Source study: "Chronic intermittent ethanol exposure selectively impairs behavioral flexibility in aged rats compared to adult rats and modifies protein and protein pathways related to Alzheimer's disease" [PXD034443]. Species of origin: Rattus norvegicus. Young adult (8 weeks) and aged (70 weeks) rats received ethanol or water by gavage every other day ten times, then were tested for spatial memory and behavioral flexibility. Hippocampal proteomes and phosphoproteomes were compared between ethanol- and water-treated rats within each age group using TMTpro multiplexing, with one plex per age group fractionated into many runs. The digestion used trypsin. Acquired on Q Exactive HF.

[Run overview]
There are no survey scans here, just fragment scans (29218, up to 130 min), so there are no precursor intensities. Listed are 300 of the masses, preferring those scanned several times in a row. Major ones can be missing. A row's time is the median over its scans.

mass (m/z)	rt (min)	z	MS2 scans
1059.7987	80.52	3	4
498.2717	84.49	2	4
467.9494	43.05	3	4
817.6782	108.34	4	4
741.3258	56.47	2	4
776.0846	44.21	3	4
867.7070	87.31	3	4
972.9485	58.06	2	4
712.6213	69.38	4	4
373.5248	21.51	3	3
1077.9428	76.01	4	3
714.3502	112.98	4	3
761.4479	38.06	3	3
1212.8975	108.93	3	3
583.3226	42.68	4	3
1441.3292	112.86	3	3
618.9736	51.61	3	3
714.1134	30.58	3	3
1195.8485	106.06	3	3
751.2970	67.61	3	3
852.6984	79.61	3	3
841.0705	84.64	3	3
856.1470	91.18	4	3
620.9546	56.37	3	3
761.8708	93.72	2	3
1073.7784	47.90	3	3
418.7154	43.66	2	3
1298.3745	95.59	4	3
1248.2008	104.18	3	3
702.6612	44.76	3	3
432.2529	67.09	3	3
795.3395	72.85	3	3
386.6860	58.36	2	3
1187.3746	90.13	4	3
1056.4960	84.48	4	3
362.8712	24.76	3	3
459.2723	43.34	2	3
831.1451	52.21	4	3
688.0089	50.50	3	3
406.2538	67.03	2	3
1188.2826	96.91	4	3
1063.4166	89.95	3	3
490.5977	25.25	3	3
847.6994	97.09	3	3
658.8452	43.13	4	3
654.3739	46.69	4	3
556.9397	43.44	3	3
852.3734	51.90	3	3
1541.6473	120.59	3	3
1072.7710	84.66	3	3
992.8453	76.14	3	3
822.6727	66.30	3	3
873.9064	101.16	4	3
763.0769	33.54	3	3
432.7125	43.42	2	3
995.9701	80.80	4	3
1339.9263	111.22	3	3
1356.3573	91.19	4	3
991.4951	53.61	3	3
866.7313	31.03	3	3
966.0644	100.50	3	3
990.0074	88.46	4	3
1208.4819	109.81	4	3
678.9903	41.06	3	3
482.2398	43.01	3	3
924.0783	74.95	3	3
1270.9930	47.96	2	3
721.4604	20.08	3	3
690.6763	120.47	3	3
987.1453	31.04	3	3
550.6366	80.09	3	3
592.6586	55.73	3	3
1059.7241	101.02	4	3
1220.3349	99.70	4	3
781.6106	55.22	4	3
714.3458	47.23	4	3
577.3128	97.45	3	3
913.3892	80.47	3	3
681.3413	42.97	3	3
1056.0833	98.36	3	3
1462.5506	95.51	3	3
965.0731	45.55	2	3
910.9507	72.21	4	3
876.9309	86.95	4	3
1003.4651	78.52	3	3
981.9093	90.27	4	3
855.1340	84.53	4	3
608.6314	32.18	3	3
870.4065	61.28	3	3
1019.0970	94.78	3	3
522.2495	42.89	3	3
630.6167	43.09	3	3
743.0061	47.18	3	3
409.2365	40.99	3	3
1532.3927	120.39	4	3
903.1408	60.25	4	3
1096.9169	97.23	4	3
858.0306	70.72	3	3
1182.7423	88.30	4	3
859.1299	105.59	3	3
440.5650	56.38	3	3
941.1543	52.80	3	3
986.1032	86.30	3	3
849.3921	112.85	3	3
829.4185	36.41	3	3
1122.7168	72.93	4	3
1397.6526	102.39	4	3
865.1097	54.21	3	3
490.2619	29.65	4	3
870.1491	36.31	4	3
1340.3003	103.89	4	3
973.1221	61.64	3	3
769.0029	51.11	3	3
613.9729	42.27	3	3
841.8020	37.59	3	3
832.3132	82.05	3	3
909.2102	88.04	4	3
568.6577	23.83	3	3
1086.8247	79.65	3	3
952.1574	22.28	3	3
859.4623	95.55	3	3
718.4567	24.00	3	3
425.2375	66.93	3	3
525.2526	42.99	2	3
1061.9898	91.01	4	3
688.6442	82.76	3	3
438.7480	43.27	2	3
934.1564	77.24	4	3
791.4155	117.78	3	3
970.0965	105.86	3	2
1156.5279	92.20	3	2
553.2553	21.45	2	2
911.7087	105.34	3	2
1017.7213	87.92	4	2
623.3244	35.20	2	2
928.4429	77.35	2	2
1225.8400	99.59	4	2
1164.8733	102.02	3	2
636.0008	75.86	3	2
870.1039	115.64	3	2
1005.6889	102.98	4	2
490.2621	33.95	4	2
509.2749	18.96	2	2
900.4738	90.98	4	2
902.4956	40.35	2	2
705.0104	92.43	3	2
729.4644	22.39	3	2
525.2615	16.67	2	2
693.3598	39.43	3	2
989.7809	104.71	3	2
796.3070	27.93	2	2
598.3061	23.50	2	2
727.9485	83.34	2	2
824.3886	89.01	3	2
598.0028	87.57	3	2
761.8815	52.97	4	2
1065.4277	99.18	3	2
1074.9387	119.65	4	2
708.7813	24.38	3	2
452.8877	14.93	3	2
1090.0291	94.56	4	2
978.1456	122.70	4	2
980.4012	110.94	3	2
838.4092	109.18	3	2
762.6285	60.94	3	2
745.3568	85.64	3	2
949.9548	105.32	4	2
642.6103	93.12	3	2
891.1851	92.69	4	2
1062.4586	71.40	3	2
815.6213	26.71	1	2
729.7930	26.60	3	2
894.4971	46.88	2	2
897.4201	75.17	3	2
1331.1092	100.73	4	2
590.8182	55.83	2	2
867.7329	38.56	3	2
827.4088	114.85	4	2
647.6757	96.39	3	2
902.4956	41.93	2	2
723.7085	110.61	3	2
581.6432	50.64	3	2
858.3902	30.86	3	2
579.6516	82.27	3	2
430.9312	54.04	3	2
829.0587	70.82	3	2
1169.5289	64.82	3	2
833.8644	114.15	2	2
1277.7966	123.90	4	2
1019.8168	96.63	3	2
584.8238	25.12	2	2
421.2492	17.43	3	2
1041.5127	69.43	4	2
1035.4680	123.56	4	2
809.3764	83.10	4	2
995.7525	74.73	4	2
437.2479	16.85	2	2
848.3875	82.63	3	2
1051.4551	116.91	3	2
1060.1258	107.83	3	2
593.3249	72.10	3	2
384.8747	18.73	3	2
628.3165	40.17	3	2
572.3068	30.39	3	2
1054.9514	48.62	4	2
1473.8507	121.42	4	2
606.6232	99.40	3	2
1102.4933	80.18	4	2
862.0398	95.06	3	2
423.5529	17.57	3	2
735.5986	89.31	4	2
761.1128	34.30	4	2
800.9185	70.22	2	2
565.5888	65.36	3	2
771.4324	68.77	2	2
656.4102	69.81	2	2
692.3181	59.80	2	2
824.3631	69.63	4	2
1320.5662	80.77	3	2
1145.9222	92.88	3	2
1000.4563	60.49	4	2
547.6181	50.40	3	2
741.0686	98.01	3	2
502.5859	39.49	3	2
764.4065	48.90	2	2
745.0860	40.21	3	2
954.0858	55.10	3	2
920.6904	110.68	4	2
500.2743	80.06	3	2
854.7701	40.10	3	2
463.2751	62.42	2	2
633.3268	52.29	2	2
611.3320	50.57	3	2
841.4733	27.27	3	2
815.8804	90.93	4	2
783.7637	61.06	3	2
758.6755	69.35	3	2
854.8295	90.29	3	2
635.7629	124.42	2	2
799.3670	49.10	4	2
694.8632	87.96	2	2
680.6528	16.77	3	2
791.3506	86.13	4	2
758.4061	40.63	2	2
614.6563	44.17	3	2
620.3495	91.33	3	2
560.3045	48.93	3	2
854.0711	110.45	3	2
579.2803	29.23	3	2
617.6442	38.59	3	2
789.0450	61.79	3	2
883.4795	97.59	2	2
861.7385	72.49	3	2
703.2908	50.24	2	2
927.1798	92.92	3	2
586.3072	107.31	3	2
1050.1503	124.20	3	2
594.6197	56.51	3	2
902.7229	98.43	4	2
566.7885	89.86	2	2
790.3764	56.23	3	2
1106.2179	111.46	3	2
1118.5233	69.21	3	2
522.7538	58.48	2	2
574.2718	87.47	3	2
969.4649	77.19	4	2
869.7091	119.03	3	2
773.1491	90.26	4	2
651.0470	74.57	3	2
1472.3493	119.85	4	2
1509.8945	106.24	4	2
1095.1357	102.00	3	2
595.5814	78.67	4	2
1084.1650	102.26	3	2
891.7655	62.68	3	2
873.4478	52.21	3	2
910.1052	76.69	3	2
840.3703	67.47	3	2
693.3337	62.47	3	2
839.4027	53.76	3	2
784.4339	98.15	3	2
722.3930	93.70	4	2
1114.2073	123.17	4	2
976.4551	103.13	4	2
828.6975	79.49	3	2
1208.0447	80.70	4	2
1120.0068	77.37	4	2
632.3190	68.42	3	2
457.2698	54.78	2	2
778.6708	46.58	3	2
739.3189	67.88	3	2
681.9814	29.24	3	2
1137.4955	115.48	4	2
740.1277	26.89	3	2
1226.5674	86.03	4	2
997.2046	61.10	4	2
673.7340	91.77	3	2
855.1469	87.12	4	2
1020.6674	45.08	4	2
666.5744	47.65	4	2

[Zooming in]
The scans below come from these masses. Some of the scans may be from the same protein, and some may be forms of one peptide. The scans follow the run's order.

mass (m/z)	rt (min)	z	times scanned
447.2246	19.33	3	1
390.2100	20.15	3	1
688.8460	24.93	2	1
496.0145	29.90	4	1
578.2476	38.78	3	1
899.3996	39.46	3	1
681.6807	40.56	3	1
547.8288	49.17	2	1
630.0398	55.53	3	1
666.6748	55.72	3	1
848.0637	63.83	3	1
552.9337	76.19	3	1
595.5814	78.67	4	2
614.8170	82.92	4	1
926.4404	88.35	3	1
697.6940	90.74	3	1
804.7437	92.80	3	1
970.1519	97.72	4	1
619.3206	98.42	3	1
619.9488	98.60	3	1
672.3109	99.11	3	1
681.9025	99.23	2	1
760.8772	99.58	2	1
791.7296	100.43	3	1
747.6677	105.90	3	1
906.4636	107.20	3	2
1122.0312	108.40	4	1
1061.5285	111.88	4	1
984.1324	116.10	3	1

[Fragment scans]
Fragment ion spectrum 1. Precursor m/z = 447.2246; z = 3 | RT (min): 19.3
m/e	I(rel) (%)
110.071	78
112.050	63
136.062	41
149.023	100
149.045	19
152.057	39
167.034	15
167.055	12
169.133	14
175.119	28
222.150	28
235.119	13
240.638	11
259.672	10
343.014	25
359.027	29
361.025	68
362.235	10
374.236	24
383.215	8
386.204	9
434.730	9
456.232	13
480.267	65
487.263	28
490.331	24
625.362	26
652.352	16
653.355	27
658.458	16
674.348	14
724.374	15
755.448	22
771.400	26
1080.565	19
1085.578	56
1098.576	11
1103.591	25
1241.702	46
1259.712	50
Best match: (+304.21)-S(+79.97)PPGHPHAR, near certain
Annotated peaks: Imm-H 110.071, y4 480.267, y1 175.119, y7 771.400, b4-H3PO4 625.362, y6 674.348, y4++ 240.638, y7++ 386.204, y8++ 434.730, y3 383.215

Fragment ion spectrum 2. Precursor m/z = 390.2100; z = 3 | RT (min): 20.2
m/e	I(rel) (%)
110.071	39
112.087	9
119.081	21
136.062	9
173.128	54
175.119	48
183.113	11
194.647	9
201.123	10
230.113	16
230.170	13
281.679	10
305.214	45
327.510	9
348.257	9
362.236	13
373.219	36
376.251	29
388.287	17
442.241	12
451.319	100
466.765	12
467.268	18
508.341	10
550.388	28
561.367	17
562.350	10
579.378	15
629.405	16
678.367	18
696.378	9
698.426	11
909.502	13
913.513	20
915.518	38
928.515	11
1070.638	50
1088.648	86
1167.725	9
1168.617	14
Best match: (+304.21)-APRS(+79.97)PTR, toss-up
Annotated peaks: y1 175.119, tag ion 305.214, y3 373.219, b1 376.251, b3 629.405, precursor 1168.617, y4-H3PO4 442.241, b4-H3PO4 698.426, Imm-R-NH3 112.087, a1 348.257

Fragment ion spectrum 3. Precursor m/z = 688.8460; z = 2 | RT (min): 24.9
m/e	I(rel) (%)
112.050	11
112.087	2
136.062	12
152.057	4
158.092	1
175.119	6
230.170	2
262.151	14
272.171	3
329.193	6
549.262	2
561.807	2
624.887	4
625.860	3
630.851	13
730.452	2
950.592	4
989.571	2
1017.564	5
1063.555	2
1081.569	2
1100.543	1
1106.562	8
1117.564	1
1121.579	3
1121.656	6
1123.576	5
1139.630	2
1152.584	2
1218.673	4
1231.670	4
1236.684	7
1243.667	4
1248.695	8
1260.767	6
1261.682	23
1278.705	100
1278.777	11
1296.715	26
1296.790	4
Best match: (+304.21)-LRSS(+79.97)ASESR, toss-up; alternatively (+304.21)-LRS(+79.97)SASESR, toss-up
The peaks do not settle the modification site.
Annotated peaks under the best match: y2 262.151, y1 175.119, b7-H3PO4 1017.564, b4-H3PO4 730.452, y5 549.262, Imm-R-NH3 112.087, y1-NH3 158.092

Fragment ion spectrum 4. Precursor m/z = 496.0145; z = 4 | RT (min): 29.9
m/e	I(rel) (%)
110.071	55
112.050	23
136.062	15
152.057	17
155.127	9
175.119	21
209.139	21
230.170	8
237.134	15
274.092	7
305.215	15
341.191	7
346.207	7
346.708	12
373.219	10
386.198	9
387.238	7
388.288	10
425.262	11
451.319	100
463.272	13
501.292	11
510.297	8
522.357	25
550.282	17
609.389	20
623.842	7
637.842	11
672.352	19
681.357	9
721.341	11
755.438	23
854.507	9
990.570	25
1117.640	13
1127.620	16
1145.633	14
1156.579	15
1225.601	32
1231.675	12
Best match: (+304.21)-RRSS(+79.97)LDGSESAK(+304.21), toss-up; alternatively (+304.21)-RRS(+79.97)SLDGSESAK(+304.21), toss-up
The peaks do not settle the modification site.
Annotated peaks under the best match: y1 451.319, b8-H2O 1225.601, y2 522.357, y3 609.389, b6++ 550.282, b7 1156.579, tag ion 305.215, b8-H3PO4 1145.633, b9-H3PO4++ 637.842, b6-H3PO4++ 501.292, b10-H2O++ 721.341, b7+++ 386.198, b10-H3PO4++ 681.357, b4-H3PO4++ 387.238

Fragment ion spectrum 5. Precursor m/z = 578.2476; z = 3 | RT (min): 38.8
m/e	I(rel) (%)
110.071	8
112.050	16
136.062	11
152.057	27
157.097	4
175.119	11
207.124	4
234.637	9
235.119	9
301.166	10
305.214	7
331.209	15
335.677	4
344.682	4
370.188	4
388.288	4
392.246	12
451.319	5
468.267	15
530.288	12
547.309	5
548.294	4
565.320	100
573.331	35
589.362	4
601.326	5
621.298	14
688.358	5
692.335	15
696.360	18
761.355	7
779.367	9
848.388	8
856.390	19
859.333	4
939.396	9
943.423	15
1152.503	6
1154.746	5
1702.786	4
Best match: (+304.21)-SC(+57.02)S(+79.97)ASC(+57.02)MPHGVR, very likely
Annotated peaks: y5 565.320, y7 856.390, y6 696.360, b4-H3PO4 692.335, y3 331.209, y8 943.423, y4 468.267, b3-H3PO4 621.298, b1 392.246, y1 175.119, PH internal 235.119, y4++ 234.637, b5-H3PO4 779.367, b6-H3PO4 939.396, Imm-H 110.071, tag ion 305.214, y5-NH3 548.294, b5-H2O 859.333, PH-CO internal 207.124, GV internal 157.097

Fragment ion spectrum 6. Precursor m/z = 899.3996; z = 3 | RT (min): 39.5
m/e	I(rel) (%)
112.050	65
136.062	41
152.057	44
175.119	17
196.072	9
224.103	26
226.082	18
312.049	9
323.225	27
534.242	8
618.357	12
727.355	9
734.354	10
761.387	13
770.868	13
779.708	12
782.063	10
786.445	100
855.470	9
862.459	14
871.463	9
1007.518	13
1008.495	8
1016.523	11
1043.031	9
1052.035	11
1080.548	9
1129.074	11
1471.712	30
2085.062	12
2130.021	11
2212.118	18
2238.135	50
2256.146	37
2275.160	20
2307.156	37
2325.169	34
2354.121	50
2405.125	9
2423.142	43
Best match: (+304.21)-SSS(+79.97)PGAGGGHSTSTSTS(+79.97)PATTLQR, long shot; alternatively (+304.21)-SS(+79.97)SPGAGGGHSTSTSTS(+79.97)PATTLQR, long shot
The peaks do not settle the modification site.
Annotated peaks under the best match: y7 786.445, y1 175.119, y5 618.357, y8-H3PO4 855.470

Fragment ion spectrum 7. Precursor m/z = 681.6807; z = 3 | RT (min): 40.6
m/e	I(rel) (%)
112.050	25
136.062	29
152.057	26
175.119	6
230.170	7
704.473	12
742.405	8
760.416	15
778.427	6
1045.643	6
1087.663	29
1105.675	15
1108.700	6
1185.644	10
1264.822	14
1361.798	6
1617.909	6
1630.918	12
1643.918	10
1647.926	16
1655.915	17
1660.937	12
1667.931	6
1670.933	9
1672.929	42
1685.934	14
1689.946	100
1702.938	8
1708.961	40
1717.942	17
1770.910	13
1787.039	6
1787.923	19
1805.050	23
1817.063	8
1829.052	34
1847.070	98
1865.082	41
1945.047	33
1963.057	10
Best match: (+304.21)-AS(+79.97)SLDTRGS(+79.97)PK(+304.21)R, toss-up; alternatively (+304.21)-ASS(+79.97)LDTRGS(+79.97)PK(+304.21)R, long shot; alternatively (+304.21)-AS(+79.97)SLDT(+79.97)RGSPK(+304.21)R, long shot; alternatively (+304.21)-ASS(+79.97)LDT(+79.97)RGSPK(+304.21)R, long shot
The peaks do not settle the modification site.
Annotated peaks under the best match: y7-H3PO4 1087.663, b5-H3PO4 760.416, b11-H3PO4 1770.910, y3 704.473, y7 1185.644, y1 175.119

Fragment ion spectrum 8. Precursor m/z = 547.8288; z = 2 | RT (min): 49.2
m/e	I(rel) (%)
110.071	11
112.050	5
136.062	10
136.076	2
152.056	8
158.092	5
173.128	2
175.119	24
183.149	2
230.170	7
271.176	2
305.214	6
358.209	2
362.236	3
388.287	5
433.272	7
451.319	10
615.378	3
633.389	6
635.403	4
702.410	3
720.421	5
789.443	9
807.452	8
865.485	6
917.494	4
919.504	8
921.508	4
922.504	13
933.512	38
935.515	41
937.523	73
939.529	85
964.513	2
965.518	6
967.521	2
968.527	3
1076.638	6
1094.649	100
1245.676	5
Best match: (+304.21)-GALSSSLR, very likely
Annotated peaks: precursor 1094.649, y1 175.119, b6-H2O 789.443, b6 807.452, b2 433.272, tag ion 305.214, b4 633.389, b5 720.421, y1-NH3 158.092, b5-H2O 702.410, b4-H2O 615.378, b1 362.236, y2-NH3 271.176, y3-NH3 358.209

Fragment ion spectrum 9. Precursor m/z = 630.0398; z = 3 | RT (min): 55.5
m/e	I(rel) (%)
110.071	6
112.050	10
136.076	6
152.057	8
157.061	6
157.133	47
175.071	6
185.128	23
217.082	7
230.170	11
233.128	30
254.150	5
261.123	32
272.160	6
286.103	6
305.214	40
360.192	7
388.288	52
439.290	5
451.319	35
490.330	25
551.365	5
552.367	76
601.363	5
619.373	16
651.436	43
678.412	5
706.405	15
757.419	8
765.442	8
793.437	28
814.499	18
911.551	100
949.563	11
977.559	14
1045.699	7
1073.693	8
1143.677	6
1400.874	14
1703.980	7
Best match: ALSSEGK(+304.21)PYVTK(+304.21), near certain
Annotated peaks: y5 911.551, y2 552.367, a2 157.133, y3 651.436, tag ion 305.214, y1 451.319, PY internal 261.123, PY-CO internal 233.128, GK(+304.21) internal 490.330, b2 185.128, y4 814.499, EGK(+304.21) internal 619.373, SEGK(+304.21) internal 706.405, b7 977.559, y7 1400.874, a7 949.563, PYV internal 360.192, SE internal 217.082, y10 1703.980, SS internal 175.071, SS-H2O internal 157.061, Imm-Y 136.076, b3 272.160, b3-H2O 254.150, EGK(+304.21)-H2O internal 601.363

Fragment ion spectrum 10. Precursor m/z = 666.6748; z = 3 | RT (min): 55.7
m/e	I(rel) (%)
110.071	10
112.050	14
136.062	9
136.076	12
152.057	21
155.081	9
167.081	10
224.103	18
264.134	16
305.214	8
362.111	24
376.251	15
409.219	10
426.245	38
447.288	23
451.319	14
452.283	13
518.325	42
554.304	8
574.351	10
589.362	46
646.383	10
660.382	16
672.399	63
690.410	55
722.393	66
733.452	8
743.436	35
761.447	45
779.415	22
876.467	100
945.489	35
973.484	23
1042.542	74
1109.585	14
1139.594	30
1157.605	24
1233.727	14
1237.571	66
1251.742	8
Best match: (+304.21)-AAAATAPPS(+79.97)PGPAQPGPR, near certain
Annotated peaks: y9 876.467, y11-H3PO4 1042.542, y7 722.393, y12 1237.571, b5-H2O 672.399, b5 690.410, b4 589.362, b6 761.447, b3 518.325, y4 426.245, y10-H3PO4 945.489, b6-H2O 743.436, y12-H3PO4 1139.594, PPS(+79.97) internal 362.111, b2 447.288, y8 779.415, b1 376.251, y4-NH3 409.219, PG internal 155.081, y5 554.304, a6 733.452, tag ion 305.214

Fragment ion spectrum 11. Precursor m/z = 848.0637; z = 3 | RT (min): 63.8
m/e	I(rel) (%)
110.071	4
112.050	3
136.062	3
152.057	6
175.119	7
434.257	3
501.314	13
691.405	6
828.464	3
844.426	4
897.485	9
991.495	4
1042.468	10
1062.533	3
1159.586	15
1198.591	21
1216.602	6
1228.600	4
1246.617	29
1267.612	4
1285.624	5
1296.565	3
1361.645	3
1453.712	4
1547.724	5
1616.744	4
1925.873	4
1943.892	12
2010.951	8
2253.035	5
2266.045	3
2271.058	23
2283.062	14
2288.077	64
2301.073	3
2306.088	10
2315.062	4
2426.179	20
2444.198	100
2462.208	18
Best match: (+304.21)-ETRHS(+79.97)WDSPAFNNDVVQR, near certain
Annotated peaks: y11 1246.617, b7-H3PO4 1198.591, y10 1159.586, y4 501.314, b14-H3PO4 1943.892, b5-H3PO4 897.485, y17-H3PO4 2010.951, y1 175.119, b3 691.405, y13 1547.724, b8-H3PO4 1285.624, y11-H2O 1228.600, b10-H3PO4 1453.712, Imm-H 110.071, y8 991.495, y7 844.426, y14-H3PO4 1616.744, y12 1361.645, b7 1296.565, b1 434.257, b4 828.464, y9 1062.533

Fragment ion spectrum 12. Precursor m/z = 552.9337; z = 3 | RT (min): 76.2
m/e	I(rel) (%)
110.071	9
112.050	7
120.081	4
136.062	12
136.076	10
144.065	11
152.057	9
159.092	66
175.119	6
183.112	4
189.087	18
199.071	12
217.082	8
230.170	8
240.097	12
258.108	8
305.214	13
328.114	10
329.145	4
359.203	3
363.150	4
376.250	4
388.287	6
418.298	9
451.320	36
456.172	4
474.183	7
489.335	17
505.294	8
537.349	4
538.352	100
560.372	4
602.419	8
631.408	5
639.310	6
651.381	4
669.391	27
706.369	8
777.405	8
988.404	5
Best match: DTEQVDNWMSK(+304.21), near certain
Annotated peaks: y2 538.352, Imm-W 159.092, y1 451.320, y3 669.391, a2 189.087, tag ion 305.214, EQ-H2O internal 240.097, b2-H2O 199.071, b3-H2O 328.114, b2 217.082, EQ internal 258.108, b4 474.183, b8 988.404, y3-H2O 651.381, b4-H2O 456.172, VDN internal 329.145

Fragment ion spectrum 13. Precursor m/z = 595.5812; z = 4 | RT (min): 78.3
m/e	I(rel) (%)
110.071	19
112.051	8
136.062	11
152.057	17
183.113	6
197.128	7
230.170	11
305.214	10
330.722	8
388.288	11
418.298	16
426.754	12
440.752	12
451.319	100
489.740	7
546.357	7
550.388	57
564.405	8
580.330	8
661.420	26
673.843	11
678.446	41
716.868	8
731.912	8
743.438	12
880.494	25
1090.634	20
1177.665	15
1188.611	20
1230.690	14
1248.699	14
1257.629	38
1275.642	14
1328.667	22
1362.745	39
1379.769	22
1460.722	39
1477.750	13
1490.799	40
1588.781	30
Best match: (+304.21)-LQQS(+79.97)HPLSANQIQVK(+304.21), near certain
Annotated peaks: y1 451.319, y2 550.388, y3 678.446, b11-H3PO4 1490.799, b10 1460.722, b10-H3PO4 1362.745, b8-H2O 1257.629, b11 1588.781, y3-NH3 661.420, b5-H3PO4 880.494, b9-H2O 1328.667, b7 1188.611, b7-H3PO4 1090.634, Imm-H 110.071, b1 418.298, b8-H3PO4 1177.665, b9-H3PO4 1248.699, b8 1275.642, b5-H3PO4++ 440.752, b4-H3PO4 743.438, b9++ 673.843, tag ion 305.214, b5++ 489.740, b2 546.357

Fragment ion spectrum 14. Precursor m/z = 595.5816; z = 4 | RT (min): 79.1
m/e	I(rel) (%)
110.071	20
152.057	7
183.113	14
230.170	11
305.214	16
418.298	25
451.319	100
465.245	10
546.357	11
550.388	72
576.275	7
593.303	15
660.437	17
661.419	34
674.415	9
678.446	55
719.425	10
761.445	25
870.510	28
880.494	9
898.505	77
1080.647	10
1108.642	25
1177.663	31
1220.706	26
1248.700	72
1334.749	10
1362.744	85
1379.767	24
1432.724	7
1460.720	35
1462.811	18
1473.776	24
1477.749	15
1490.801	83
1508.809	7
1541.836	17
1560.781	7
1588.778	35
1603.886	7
The same precursor as scan 13. A modification may sit on another residue here, which would move the fragments between the two sites. The peaks in common include scan 13's b1, b2, b10, b11, y1, y2 and y3.
Best match: (+304.21)-LQQSHPLS(+79.97)ANQIQVK(+304.21), near certain
Annotated peaks: y1 451.319, b10-H3PO4 1362.744, b11-H3PO4 1490.801, b5 898.505, b9-H3PO4 1248.700, y2 550.388, y3 678.446, b10 1460.720, b11 1588.778, y3-NH3 661.419, b8-H3PO4 1177.663, a5 870.510, b7 1108.642, b1 418.298, b4 761.445, Imm-H 110.071, y3-H2O 660.437, tag ion 305.214, b2 546.357, a7 1080.647, b5-H2O 880.494, b3 674.415, a11 1560.781, b12-H3PO4 1603.886, a10 1432.724

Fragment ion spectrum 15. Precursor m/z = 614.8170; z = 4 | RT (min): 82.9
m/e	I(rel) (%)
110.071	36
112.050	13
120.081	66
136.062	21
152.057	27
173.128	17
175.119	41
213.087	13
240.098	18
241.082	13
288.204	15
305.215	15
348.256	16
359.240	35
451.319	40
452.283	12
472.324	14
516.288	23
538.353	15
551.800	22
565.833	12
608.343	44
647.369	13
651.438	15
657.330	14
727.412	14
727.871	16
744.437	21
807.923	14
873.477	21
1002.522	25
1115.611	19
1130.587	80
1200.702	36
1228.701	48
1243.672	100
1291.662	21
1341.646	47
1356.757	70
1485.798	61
Best match: (+304.21)-AQS(+79.97)ASRENLLEEQGSIALR, likely; alternatively (+304.21)-AQSAS(+79.97)RENLLEEQGSIALR, long shot
The peaks do not settle the modification site.
Annotated peaks under the best match: b9-H3PO4 1243.672, b8-H3PO4 1130.587, b10-H3PO4 1356.757, b11-H3PO4 1485.798, y11 1228.701, b9 1341.646, y1 175.119, y3 359.240, y9 1002.522, y7 744.437, y8 873.477, y10 1115.611, b10++ 727.871, a1 348.256, y2 288.204, tag ion 305.215, y7-NH3 727.412, y4 472.324, b12-H3PO4++ 807.923

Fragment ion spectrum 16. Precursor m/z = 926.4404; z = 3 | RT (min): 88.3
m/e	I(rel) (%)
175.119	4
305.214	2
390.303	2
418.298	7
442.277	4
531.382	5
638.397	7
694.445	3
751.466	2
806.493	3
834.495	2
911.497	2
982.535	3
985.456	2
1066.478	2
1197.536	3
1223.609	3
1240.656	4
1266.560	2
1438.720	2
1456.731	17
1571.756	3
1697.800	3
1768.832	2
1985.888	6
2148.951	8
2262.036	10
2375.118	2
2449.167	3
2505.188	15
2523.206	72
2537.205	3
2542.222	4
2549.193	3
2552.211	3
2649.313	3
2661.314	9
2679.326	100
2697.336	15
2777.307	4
Best match: (+304.21)-LLYGC(+57.02)AGS(+79.97)DSEC(+57.02)SAAGRPVPLGR, near certain
Annotated peaks: y14 1456.731, y22-H3PO4 2262.036, y21-H3PO4 2148.951, b1 418.298, y6 638.397, y20-H3PO4 1985.888, b2 531.382, y12 1240.656, y4 442.277, precursor 2777.307, y1 175.119, b3 694.445, y15 1571.756, b9-H3PO4 1223.609, b6 982.535, y17-H3PO4 1697.800, y14-H2O 1438.720, b5 911.497, a1 390.303, y18-H3PO4 1768.832, b4 751.466, y8-NH3 834.495, tag ion 305.214

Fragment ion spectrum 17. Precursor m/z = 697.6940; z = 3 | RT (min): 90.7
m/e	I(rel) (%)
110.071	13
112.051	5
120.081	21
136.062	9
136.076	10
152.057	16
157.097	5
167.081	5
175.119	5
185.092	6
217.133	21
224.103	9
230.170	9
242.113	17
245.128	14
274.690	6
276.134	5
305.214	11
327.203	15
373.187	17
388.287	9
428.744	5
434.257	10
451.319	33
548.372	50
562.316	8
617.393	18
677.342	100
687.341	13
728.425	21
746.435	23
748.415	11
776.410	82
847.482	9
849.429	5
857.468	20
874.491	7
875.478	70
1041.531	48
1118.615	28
Best match: (+304.21)-EQDVVPFQES(+79.97)PK(+304.21), near certain
Annotated peaks: b3 677.342, b4 776.410, b5 875.478, y2 548.372, y1 451.319, y7-H3PO4 1118.615, y4-H3PO4 746.435, Imm-F 120.081, PF-CO internal 217.133, b5-H2O 857.468, y3-H3PO4 617.393, PFQ internal 373.187, PF internal 245.128, tag ion 305.214, a4 748.415, b1 434.257, a5 847.482, b2 562.316, y5-H3PO4 874.491, y2++ 274.690, FQ internal 276.134

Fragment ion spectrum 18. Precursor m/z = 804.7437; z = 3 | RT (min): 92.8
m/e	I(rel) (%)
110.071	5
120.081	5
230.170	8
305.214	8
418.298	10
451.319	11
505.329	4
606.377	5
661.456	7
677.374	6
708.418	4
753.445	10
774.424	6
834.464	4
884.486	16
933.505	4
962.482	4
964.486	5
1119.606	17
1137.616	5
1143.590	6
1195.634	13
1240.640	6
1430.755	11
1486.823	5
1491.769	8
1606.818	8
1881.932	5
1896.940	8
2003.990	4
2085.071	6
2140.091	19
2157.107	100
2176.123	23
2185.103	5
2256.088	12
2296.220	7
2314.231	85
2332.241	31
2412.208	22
Best match: (+304.21)-LSTFMPVDERGS(+79.97)QEK(+304.21), near certain
Annotated peaks: precursor 2412.208, y7-H3PO4 1119.606, b5 884.486, b8 1195.634, y1 451.319, y10-H3PO4 1430.755, b4 753.445, b1 418.298, y14-H3PO4 1896.940, b12-H3PO4 1606.818, tag ion 305.214, b3 606.377, Imm-F 120.081, y5-H3PO4 834.464, b2 505.329, y3 708.418

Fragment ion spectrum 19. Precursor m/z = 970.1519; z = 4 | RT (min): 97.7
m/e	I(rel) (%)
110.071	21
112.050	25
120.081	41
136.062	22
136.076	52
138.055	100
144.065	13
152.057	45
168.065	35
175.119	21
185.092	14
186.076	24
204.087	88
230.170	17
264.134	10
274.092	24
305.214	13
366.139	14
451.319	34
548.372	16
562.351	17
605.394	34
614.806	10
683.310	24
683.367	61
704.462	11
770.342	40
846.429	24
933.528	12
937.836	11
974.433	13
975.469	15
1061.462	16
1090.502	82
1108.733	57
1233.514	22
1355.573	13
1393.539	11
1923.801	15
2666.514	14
Best match: (+304.21)-SSGFYEDPSSTGGPDS(+79.97)PPSTFC(+57.02)GDSGFSGSGSYGR, toss-up; alternatively (+304.21)-SSGFYEDPS(+79.97)STGGPDSPPSTFC(+57.02)GDSGFSGSGSYGR, long shot; alternatively (+304.21)-SSGFYEDPSS(+79.97)TGGPDSPPSTFC(+57.02)GDSGFSGSGSYGR, long shot; alternatively (+304.21)-SSGFYEDPSSTGGPDSPPS(+79.97)TFC(+57.02)GDSGFSGSGSYGR, long shot
The peaks do not settle the modification site.
Annotated peaks under the best match: b7 1090.502, b4 683.367, Imm-Y 136.076, Imm-F 120.081, y8 770.342, b5 846.429, y7 683.310, y13 1233.514, y1 175.119, y11 1061.462, b6 975.469, y10 974.433, tag ion 305.214, y14 1393.539

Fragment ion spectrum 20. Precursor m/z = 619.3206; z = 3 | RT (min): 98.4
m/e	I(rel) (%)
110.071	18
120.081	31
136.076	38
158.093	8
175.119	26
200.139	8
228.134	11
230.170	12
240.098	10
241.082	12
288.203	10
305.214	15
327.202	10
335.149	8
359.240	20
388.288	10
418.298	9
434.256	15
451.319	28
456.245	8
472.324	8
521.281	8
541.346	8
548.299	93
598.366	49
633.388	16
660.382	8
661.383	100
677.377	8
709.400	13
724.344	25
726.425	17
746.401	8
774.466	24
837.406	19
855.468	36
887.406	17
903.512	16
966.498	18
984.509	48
Best match: (+304.21)-ENLLEEQGS(+79.97)IALR, near certain
Annotated peaks: b3 661.383, b2 548.299, y6-H3PO4 598.366, y9-H3PO4 984.509, y8-H3PO4 855.468, y1 175.119, b4 774.466, y3 359.240, y7-H3PO4 726.425, b5 903.512, a3 633.388, tag ion 305.214, b1 434.256, NL internal 228.134, y2 288.203, NL-CO internal 200.139, y4 472.324, y5-H3PO4 541.346, y1-NH3 158.093

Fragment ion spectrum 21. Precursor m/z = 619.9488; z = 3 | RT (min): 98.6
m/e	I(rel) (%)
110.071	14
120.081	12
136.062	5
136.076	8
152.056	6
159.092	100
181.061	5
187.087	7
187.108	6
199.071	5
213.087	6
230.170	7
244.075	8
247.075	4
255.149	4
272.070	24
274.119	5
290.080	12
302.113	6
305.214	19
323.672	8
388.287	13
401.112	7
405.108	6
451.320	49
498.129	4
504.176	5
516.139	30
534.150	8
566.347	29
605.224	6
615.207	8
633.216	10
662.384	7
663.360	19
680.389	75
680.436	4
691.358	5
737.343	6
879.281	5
Best match: EC(+57.02)EDVMDWINDK(+304.21), near certain
Annotated peaks: Imm-W 159.092, y3 680.389, y1 451.320, b4-H2O 516.139, y2 566.347, b2-H2O 272.070, tag ion 305.214, y3-NH3 663.360, b2 290.080, b5 633.216, b4 534.150, b5-H2O 615.207, y3-H2O 662.384, b3-H2O 401.112, DW internal 302.113, a5 605.224, C(+57.02)ED internal 405.108, b7 879.281, C(+57.02)EDV internal 504.176, DW-CO internal 274.119, MD internal 247.075

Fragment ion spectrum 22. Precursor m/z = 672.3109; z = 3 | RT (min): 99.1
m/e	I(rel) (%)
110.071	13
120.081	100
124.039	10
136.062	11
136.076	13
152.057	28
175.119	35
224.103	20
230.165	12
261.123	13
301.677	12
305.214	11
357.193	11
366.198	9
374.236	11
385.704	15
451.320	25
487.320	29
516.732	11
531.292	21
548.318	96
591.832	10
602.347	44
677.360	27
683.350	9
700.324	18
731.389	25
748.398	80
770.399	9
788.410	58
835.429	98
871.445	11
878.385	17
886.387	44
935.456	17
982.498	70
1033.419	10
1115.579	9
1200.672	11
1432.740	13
Best match: (+304.21)-S(+79.97)IDEGM(+15.99)FSAEPYLR, near certain
Annotated peaks: Imm-F 120.081, y7 835.429, y4 548.318, y6 748.398, y8 982.498, b5-H3PO4 788.410, b3-H3PO4 602.347, b5 886.387, y1 175.119, b2-H3PO4 487.320, y5 677.360, b4-H3PO4 731.389, y4-NH3 531.292, b3 700.324, Imm-Y 136.076, PY internal 261.123, tag ion 305.214, b6 1033.419

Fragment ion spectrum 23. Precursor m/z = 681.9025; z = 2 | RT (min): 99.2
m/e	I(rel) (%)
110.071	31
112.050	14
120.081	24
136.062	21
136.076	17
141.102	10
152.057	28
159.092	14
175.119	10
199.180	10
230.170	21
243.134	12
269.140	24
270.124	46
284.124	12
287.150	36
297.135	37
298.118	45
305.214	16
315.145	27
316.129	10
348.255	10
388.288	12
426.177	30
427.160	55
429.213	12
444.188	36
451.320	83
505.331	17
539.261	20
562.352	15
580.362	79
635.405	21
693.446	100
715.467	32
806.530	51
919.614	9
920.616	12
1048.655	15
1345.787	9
Best match: QWELLLEK(+304.21), near certain
Annotated peaks: y3 693.446, y1 451.320, y2 580.362, b3-NH3 427.160, y4 806.530, b2-NH3 298.118, b2-H2O 297.135, a2 287.150, b3 444.188, b3-H2O 426.177, b2 315.145, b4-H2O 539.261, tag ion 305.214, y2-H2O 562.352, y6 1048.655, Imm-W 159.092, WEL internal 429.213, EL internal 243.134, WE internal 316.129, y5 919.614

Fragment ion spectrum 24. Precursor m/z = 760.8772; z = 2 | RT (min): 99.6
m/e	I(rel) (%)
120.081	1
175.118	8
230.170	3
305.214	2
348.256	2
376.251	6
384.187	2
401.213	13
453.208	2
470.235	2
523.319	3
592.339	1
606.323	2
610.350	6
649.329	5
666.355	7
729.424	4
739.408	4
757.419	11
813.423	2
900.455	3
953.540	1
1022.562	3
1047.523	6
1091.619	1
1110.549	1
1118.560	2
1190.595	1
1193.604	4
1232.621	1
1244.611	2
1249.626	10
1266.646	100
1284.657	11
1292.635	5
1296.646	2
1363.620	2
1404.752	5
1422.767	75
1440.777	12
Best match: (+304.21)-AFSFPVS(+79.97)PER, near certain
Annotated peaks: y3 401.213, b4 757.419, y1 175.118, y6-H3PO4 666.355, b3 610.350, b1 376.251, y9-H3PO4 1047.523, a4 729.424, b4-H2O 739.408, b7-H3PO4 1022.562, y8-H3PO4 900.455, b2 523.319, y7-H3PO4 813.423, a1 348.256, y3-NH3 384.187, y4-H3PO4 470.235, tag ion 305.214, Imm-F 120.081, b6 953.540, b3-H2O 592.339

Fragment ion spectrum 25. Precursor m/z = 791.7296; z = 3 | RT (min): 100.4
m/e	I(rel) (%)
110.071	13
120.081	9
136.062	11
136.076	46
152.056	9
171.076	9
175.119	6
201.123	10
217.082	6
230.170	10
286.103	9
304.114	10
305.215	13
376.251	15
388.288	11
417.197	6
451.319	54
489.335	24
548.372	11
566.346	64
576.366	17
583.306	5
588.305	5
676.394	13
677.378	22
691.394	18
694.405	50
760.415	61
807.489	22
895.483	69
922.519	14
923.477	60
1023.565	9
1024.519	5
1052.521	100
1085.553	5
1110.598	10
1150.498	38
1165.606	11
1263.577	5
Best match: (+304.21)-ALSDS(+79.97)YELSTDLQDK(+304.21), near certain
Annotated peaks: b7-H3PO4 1052.521, y2 566.346, b5-H3PO4 760.415, b6-H3PO4 923.477, y1 451.319, y3 694.405, Imm-Y 136.076, b7 1150.498, b2 489.335, y4 807.489, y3-NH3 677.378, b4 691.394, b3 576.366, b1 376.251, y5 922.519, y3-H2O 676.394, tag ion 305.215, a3 548.372, b8-H3PO4 1165.606, LS internal 201.123, STD internal 304.114, y7 1110.598, STD-H2O internal 286.103, y6 1023.565, TD internal 217.082, LSTD internal 417.197, b8 1263.577

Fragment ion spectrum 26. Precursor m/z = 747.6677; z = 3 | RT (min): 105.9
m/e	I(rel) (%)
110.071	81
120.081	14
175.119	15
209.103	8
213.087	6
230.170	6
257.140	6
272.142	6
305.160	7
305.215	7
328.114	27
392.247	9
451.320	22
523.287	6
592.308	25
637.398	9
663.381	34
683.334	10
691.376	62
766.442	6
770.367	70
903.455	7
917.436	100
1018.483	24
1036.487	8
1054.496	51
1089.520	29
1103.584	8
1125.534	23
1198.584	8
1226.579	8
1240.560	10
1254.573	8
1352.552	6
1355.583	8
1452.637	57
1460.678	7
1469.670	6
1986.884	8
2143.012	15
Best match: (+304.21)-SMS(+79.97)VPDDAHFSMMVFR, near certain
Annotated peaks: y7 917.436, Imm-H 110.071, y6 770.367, b4-H3PO4 691.376, y12 1452.637, y8 1054.496, b8-H3PO4 1089.520, PDD internal 328.114, b3-H3PO4 592.308, b7-H3PO4 1018.483, y9 1125.534, y1 175.119, Imm-F 120.081, y5 683.334, y10 1240.560, b1 392.247, AH internal 209.103, y8-H2O 1036.487, y11 1355.583, b9-H3PO4 1226.579, b6-H3PO4 903.455, b11-H3PO4 1460.678, tag ion 305.215, y2-NH3 305.160, PD internal 213.087, b2 523.287

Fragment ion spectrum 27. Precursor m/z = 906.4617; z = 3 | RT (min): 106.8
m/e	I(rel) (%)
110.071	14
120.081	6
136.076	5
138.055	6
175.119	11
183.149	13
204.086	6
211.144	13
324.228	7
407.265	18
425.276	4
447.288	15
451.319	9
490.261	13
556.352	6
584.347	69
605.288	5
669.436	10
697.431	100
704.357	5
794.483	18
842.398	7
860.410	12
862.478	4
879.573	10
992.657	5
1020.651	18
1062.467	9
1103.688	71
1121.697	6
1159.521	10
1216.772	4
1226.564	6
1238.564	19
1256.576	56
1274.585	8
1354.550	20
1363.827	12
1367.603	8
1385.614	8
Best match: (+304.21)-AAHLPLLTIEPPSDSS(+79.97)VDLSDR, toss-up; alternatively (+304.21)-AAHLPLLTIEPPSDS(+79.97)SVDLSDR, toss-up
The peaks do not settle the modification site.
Annotated peaks under the best match: b4 697.431, b8-H2O 1103.688, b3 584.347, y12-H3PO4 1256.576, y12 1354.550, b5 794.483, b7 1020.651, b2 447.288, Imm-H 110.071, LP-CO internal 183.149, y4 490.261, LP internal 211.144, y8-H3PO4 860.410, b10 1363.827, y1 175.119, y11-H3PO4 1159.521, a4 669.436, y10-H3PO4 1062.467, y13-H3PO4 1385.614, LPL internal 324.228, b8 1121.697, a3 556.352, y5 605.288, a7 992.657, y6 704.357, PLLT internal 425.276, b9-H2O 1216.772

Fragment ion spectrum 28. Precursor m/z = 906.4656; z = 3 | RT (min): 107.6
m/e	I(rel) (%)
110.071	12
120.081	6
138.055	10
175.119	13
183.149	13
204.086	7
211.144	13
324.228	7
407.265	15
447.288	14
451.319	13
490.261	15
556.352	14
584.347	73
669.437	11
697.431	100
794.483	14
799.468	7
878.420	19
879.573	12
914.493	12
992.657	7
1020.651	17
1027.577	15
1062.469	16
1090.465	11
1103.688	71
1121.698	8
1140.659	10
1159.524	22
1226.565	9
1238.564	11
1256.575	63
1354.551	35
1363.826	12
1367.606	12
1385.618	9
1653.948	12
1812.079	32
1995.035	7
Best match: (+304.21)-AAHLPLLTIEPPS(+79.97)DSSVDLSDR, very likely
Annotated peaks: b4 697.431, b3 584.347, b8-H2O 1103.688, y12-H3PO4 1256.575, y12 1354.551, y11-H3PO4 1159.524, y8 878.420, b7 1020.651, y10-H3PO4 1062.469, y4 490.261, b5 794.483, b2 447.288, a3 556.352, LP internal 211.144, LP-CO internal 183.149, y1 175.119, b10 1363.826, Imm-H 110.071, a4 669.437, y13-H3PO4 1385.618, b8 1121.698, LPL internal 324.228, a7 992.657

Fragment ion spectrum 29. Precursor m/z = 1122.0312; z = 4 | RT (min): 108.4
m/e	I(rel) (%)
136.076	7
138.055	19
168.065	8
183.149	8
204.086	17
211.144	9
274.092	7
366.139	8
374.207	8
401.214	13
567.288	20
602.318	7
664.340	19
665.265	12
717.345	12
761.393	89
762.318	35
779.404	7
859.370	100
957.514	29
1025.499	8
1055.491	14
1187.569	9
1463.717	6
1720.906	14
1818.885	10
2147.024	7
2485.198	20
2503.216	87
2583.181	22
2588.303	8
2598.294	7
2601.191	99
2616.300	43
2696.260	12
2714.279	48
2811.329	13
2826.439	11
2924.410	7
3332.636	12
Best match: (+304.21)-RES(+79.97)K(+304.21)EQQEDSSATSFSDLPLYLDDPVPPPS(+79.97)PER, likely; alternatively (+304.21)-RESK(+304.21)EQQEDSS(+79.97)ATSFSDLPLYLDDPVPPPS(+79.97)PER, long shot; alternatively (+304.21)-RESK(+304.21)EQQEDS(+79.97)SATSFSDLPLYLDDPVPPPS(+79.97)PER, long shot
The peaks do not settle the modification site.
Annotated peaks under the best match: y7 859.370, b17 2601.191, y7-H3PO4 761.393, b17-H3PO4 2503.216, b18 2714.279, b18-H3PO4 2616.300, y6 762.318, y9-H3PO4 957.514, b17-H2O 2583.181, y5-H3PO4 567.288, y6-H3PO4 664.340, b9-H3PO4 1720.906, y9 1055.491, y3 401.214, b19 2811.329, b24-H3PO4 3332.636, PLYLDD internal 717.345, y5 665.265, b18-H2O 2696.260, b20-H3PO4 2826.439, b9 1818.885, y11-H3PO4 1187.569, LP internal 211.144, LP-CO internal 183.149, PLY internal 374.207, b13-H2O 2147.024, b20 2924.410, b7-NH3++ 779.404, PLYLD internal 602.318, Imm-Y 136.076, y13-H3PO4 1463.717

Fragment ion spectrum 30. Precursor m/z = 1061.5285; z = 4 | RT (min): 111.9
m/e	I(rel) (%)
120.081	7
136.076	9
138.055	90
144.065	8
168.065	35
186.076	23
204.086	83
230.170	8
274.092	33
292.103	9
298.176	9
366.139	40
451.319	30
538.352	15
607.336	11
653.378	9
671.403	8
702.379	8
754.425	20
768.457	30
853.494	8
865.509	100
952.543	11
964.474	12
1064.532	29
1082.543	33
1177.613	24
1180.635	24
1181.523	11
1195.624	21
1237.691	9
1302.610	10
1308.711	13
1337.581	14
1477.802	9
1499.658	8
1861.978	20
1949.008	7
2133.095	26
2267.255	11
Best match: (+304.21)-GGTSPYNTLIAESVGFNPSSPPVFN(+0.98)S(+79.97)PGSYREPK(+304.21), very likely
Annotated peaks: b8 1082.543, y1 451.319, b8-H2O 1064.532, y17-H3PO4 2133.095, b9-H2O 1177.613, b9 1195.624, y14-H3PO4 1861.978, b10 1308.711, b7-NH3 964.474, b4 607.336, Imm-Y 136.076, y8 1237.691, PYNTLI internal 702.379, y15-H3PO4 1949.008, Imm-F 120.081

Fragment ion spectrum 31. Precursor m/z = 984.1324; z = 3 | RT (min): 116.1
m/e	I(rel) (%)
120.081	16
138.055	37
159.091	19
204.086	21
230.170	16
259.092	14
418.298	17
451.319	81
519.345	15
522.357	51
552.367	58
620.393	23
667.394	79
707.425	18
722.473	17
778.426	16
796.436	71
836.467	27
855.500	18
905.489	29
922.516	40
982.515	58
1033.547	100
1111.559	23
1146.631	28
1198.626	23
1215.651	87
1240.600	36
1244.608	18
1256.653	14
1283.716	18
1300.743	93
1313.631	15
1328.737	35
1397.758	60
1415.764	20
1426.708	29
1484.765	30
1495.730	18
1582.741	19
Best match: (+304.21)-LTTSES(+79.97)QIS(+79.97)ISVEEWEDTK(+304.21), very likely; alternatively (+304.21)-LTTSES(+79.97)QISIS(+79.97)VEEWEDTK(+304.21), long shot
The peaks do not settle the modification site.
Annotated peaks under the best match: b7-H3PO4 1033.547, y1 451.319, y3 667.394, y4 796.436, y2 552.367, y5 982.515, y7 1240.600, b6-H3PO4 905.489, y9 1426.708, b8-H3PO4 1146.631, b5 836.467, y6 1111.559, b3 620.393, Imm-W 159.091, b4 707.425, b8 1244.608, b1 418.298, y4-H2O 778.426, b9-H3PO4 1313.631, b2 519.345, EE internal 259.092

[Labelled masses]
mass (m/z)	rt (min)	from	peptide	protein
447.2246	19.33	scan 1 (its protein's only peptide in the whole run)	(+304.21)-S(+79.97)PPGHPHAR	Palld (rests on one peptide)
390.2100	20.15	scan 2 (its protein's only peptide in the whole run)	(+304.21)-APRS(+79.97)PTR (uncertain)	Nfatc2ip, if the peptide is right (rests on one peptide)
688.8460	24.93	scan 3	(+304.21)-LRSS(+79.97)ASESR (site uncertain)	Iqsec2
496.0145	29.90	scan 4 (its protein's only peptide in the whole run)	(+304.21)-RRSS(+79.97)LDGSESAK(+304.21) (site uncertain)	Gpr162 (rests on one peptide)
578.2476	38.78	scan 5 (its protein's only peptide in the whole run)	(+304.21)-SC(+57.02)S(+79.97)ASC(+57.02)MPHGVR	Tyrosine-protein kinase (Q2PYT3) (rests on one peptide)
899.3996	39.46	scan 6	(+304.21)-SSS(+79.97)PGAGGGHSTSTSTS(+79.97)PATTLQR (only a guess)	Iqsec2, if the peptide is right
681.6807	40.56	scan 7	(+304.21)-AS(+79.97)SLDTRGS(+79.97)PK(+304.21)R (site uncertain)	Cbarp
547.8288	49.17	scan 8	(+304.21)-GALSSSLR	Iqsec2
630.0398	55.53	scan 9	ALSSEGK(+304.21)PYVTK(+304.21)	Sptan1
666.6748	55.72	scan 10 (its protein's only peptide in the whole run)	(+304.21)-AAAATAPPS(+79.97)PGPAQPGPR	Samd1 (rests on one peptide)
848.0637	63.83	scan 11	(+304.21)-ETRHS(+79.97)WDSPAFNNDVVQR	Iqsec2
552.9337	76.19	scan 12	DTEQVDNWMSK(+304.21)	Sptan1
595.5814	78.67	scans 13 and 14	(+304.21)-LQQSHPLS(+79.97)ANQIQVK(+304.21)	Sptan1
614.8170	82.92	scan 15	(+304.21)-AQS(+79.97)ASRENLLEEQGSIALR (site uncertain)	Sptan1
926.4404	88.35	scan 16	(+304.21)-LLYGC(+57.02)AGS(+79.97)DSEC(+57.02)SAAGRPVPLGR	Dact3
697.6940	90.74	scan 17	(+304.21)-EQDVVPFQES(+79.97)PK(+304.21)	Shank1
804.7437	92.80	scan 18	(+304.21)-LSTFMPVDERGS(+79.97)QEK(+304.21)	Pcdh7
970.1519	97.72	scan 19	(+304.21)-SSGFYEDPSSTGGPDS(+79.97)PPSTFC(+57.02)GDSGFSGSGSYGR (only a guess)	Dact3, if the peptide is right
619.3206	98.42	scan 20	(+304.21)-ENLLEEQGS(+79.97)IALR	Sptan1
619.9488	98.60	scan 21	EC(+57.02)EDVMDWINDK(+304.21)	Sptan1
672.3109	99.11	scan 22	(+304.21)-S(+79.97)IDEGM(+15.99)FSAEPYLR	Shank1
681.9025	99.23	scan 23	QWELLLEK(+304.21)	Sptan1
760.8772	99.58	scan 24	(+304.21)-AFSFPVS(+79.97)PER	Dact3
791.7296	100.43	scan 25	(+304.21)-ALSDS(+79.97)YELSTDLQDK(+304.21)	Iqsec2
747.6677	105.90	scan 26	(+304.21)-SMS(+79.97)VPDDAHFSMMVFR	Shank1
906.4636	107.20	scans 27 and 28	(+304.21)-AAHLPLLTIEPPS(+79.97)DSSVDLSDR	Iqsec2
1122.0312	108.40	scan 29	(+304.21)-RES(+79.97)K(+304.21)EQQEDSSATSFSDLPLYLDDPVPPPS(+79.97)PER (uncertain)	Iqsec2, if the peptide is right
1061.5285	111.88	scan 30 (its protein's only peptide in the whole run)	(+304.21)-GGTSPYNTLIAESVGFNPSSPPVFN(+0.98)S(+79.97)PGSYREPK(+304.21)	Adgrl1 (rests on one peptide)
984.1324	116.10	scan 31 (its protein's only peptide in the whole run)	(+304.21)-LTTSES(+79.97)QIS(+79.97)ISVEEWEDTK(+304.21) (site uncertain)	Kcnt2 (rests on one peptide)

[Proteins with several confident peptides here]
- Scans 3, 8, 11, 25, 27 and 28: 5 peptides of IQ motif and Sec7 domain ArfGEF 2 (Iqsec2, A0A8I6GKX8). These scans cover residues 318-332, 370-378, 588-609, 737-754 and 1138-1145 of its 1488 residues. Scans 6 and 29 may belong here too.
- Scans 9, 12, 13, 14, 15, 20, 21 and 23: 7 peptides of Spectrin alpha chain, non-erythrocytic 1 (Sptan1, P16086). These scans cover residues 130-137, 157-168, 321-335, 475-485, 1027-1045 and 2415-2426 of its 2472 residues.
- Scans 16 and 24: 2 peptides of Dishevelled-binding antagonist of beta-catenin 3 (Dact3, M0R4J7). These scans cover residues 58-67 and 543-565 of its 672 residues. Scan 19 may belong here too.
- Scans 17, 22 and 26: 3 peptides of SH3 and multiple ankyrin repeat domains protein 1 (Shank1, Q9WV48). These scans cover residues 61-76, 404-415 and 1291-1304 of its 2167 residues.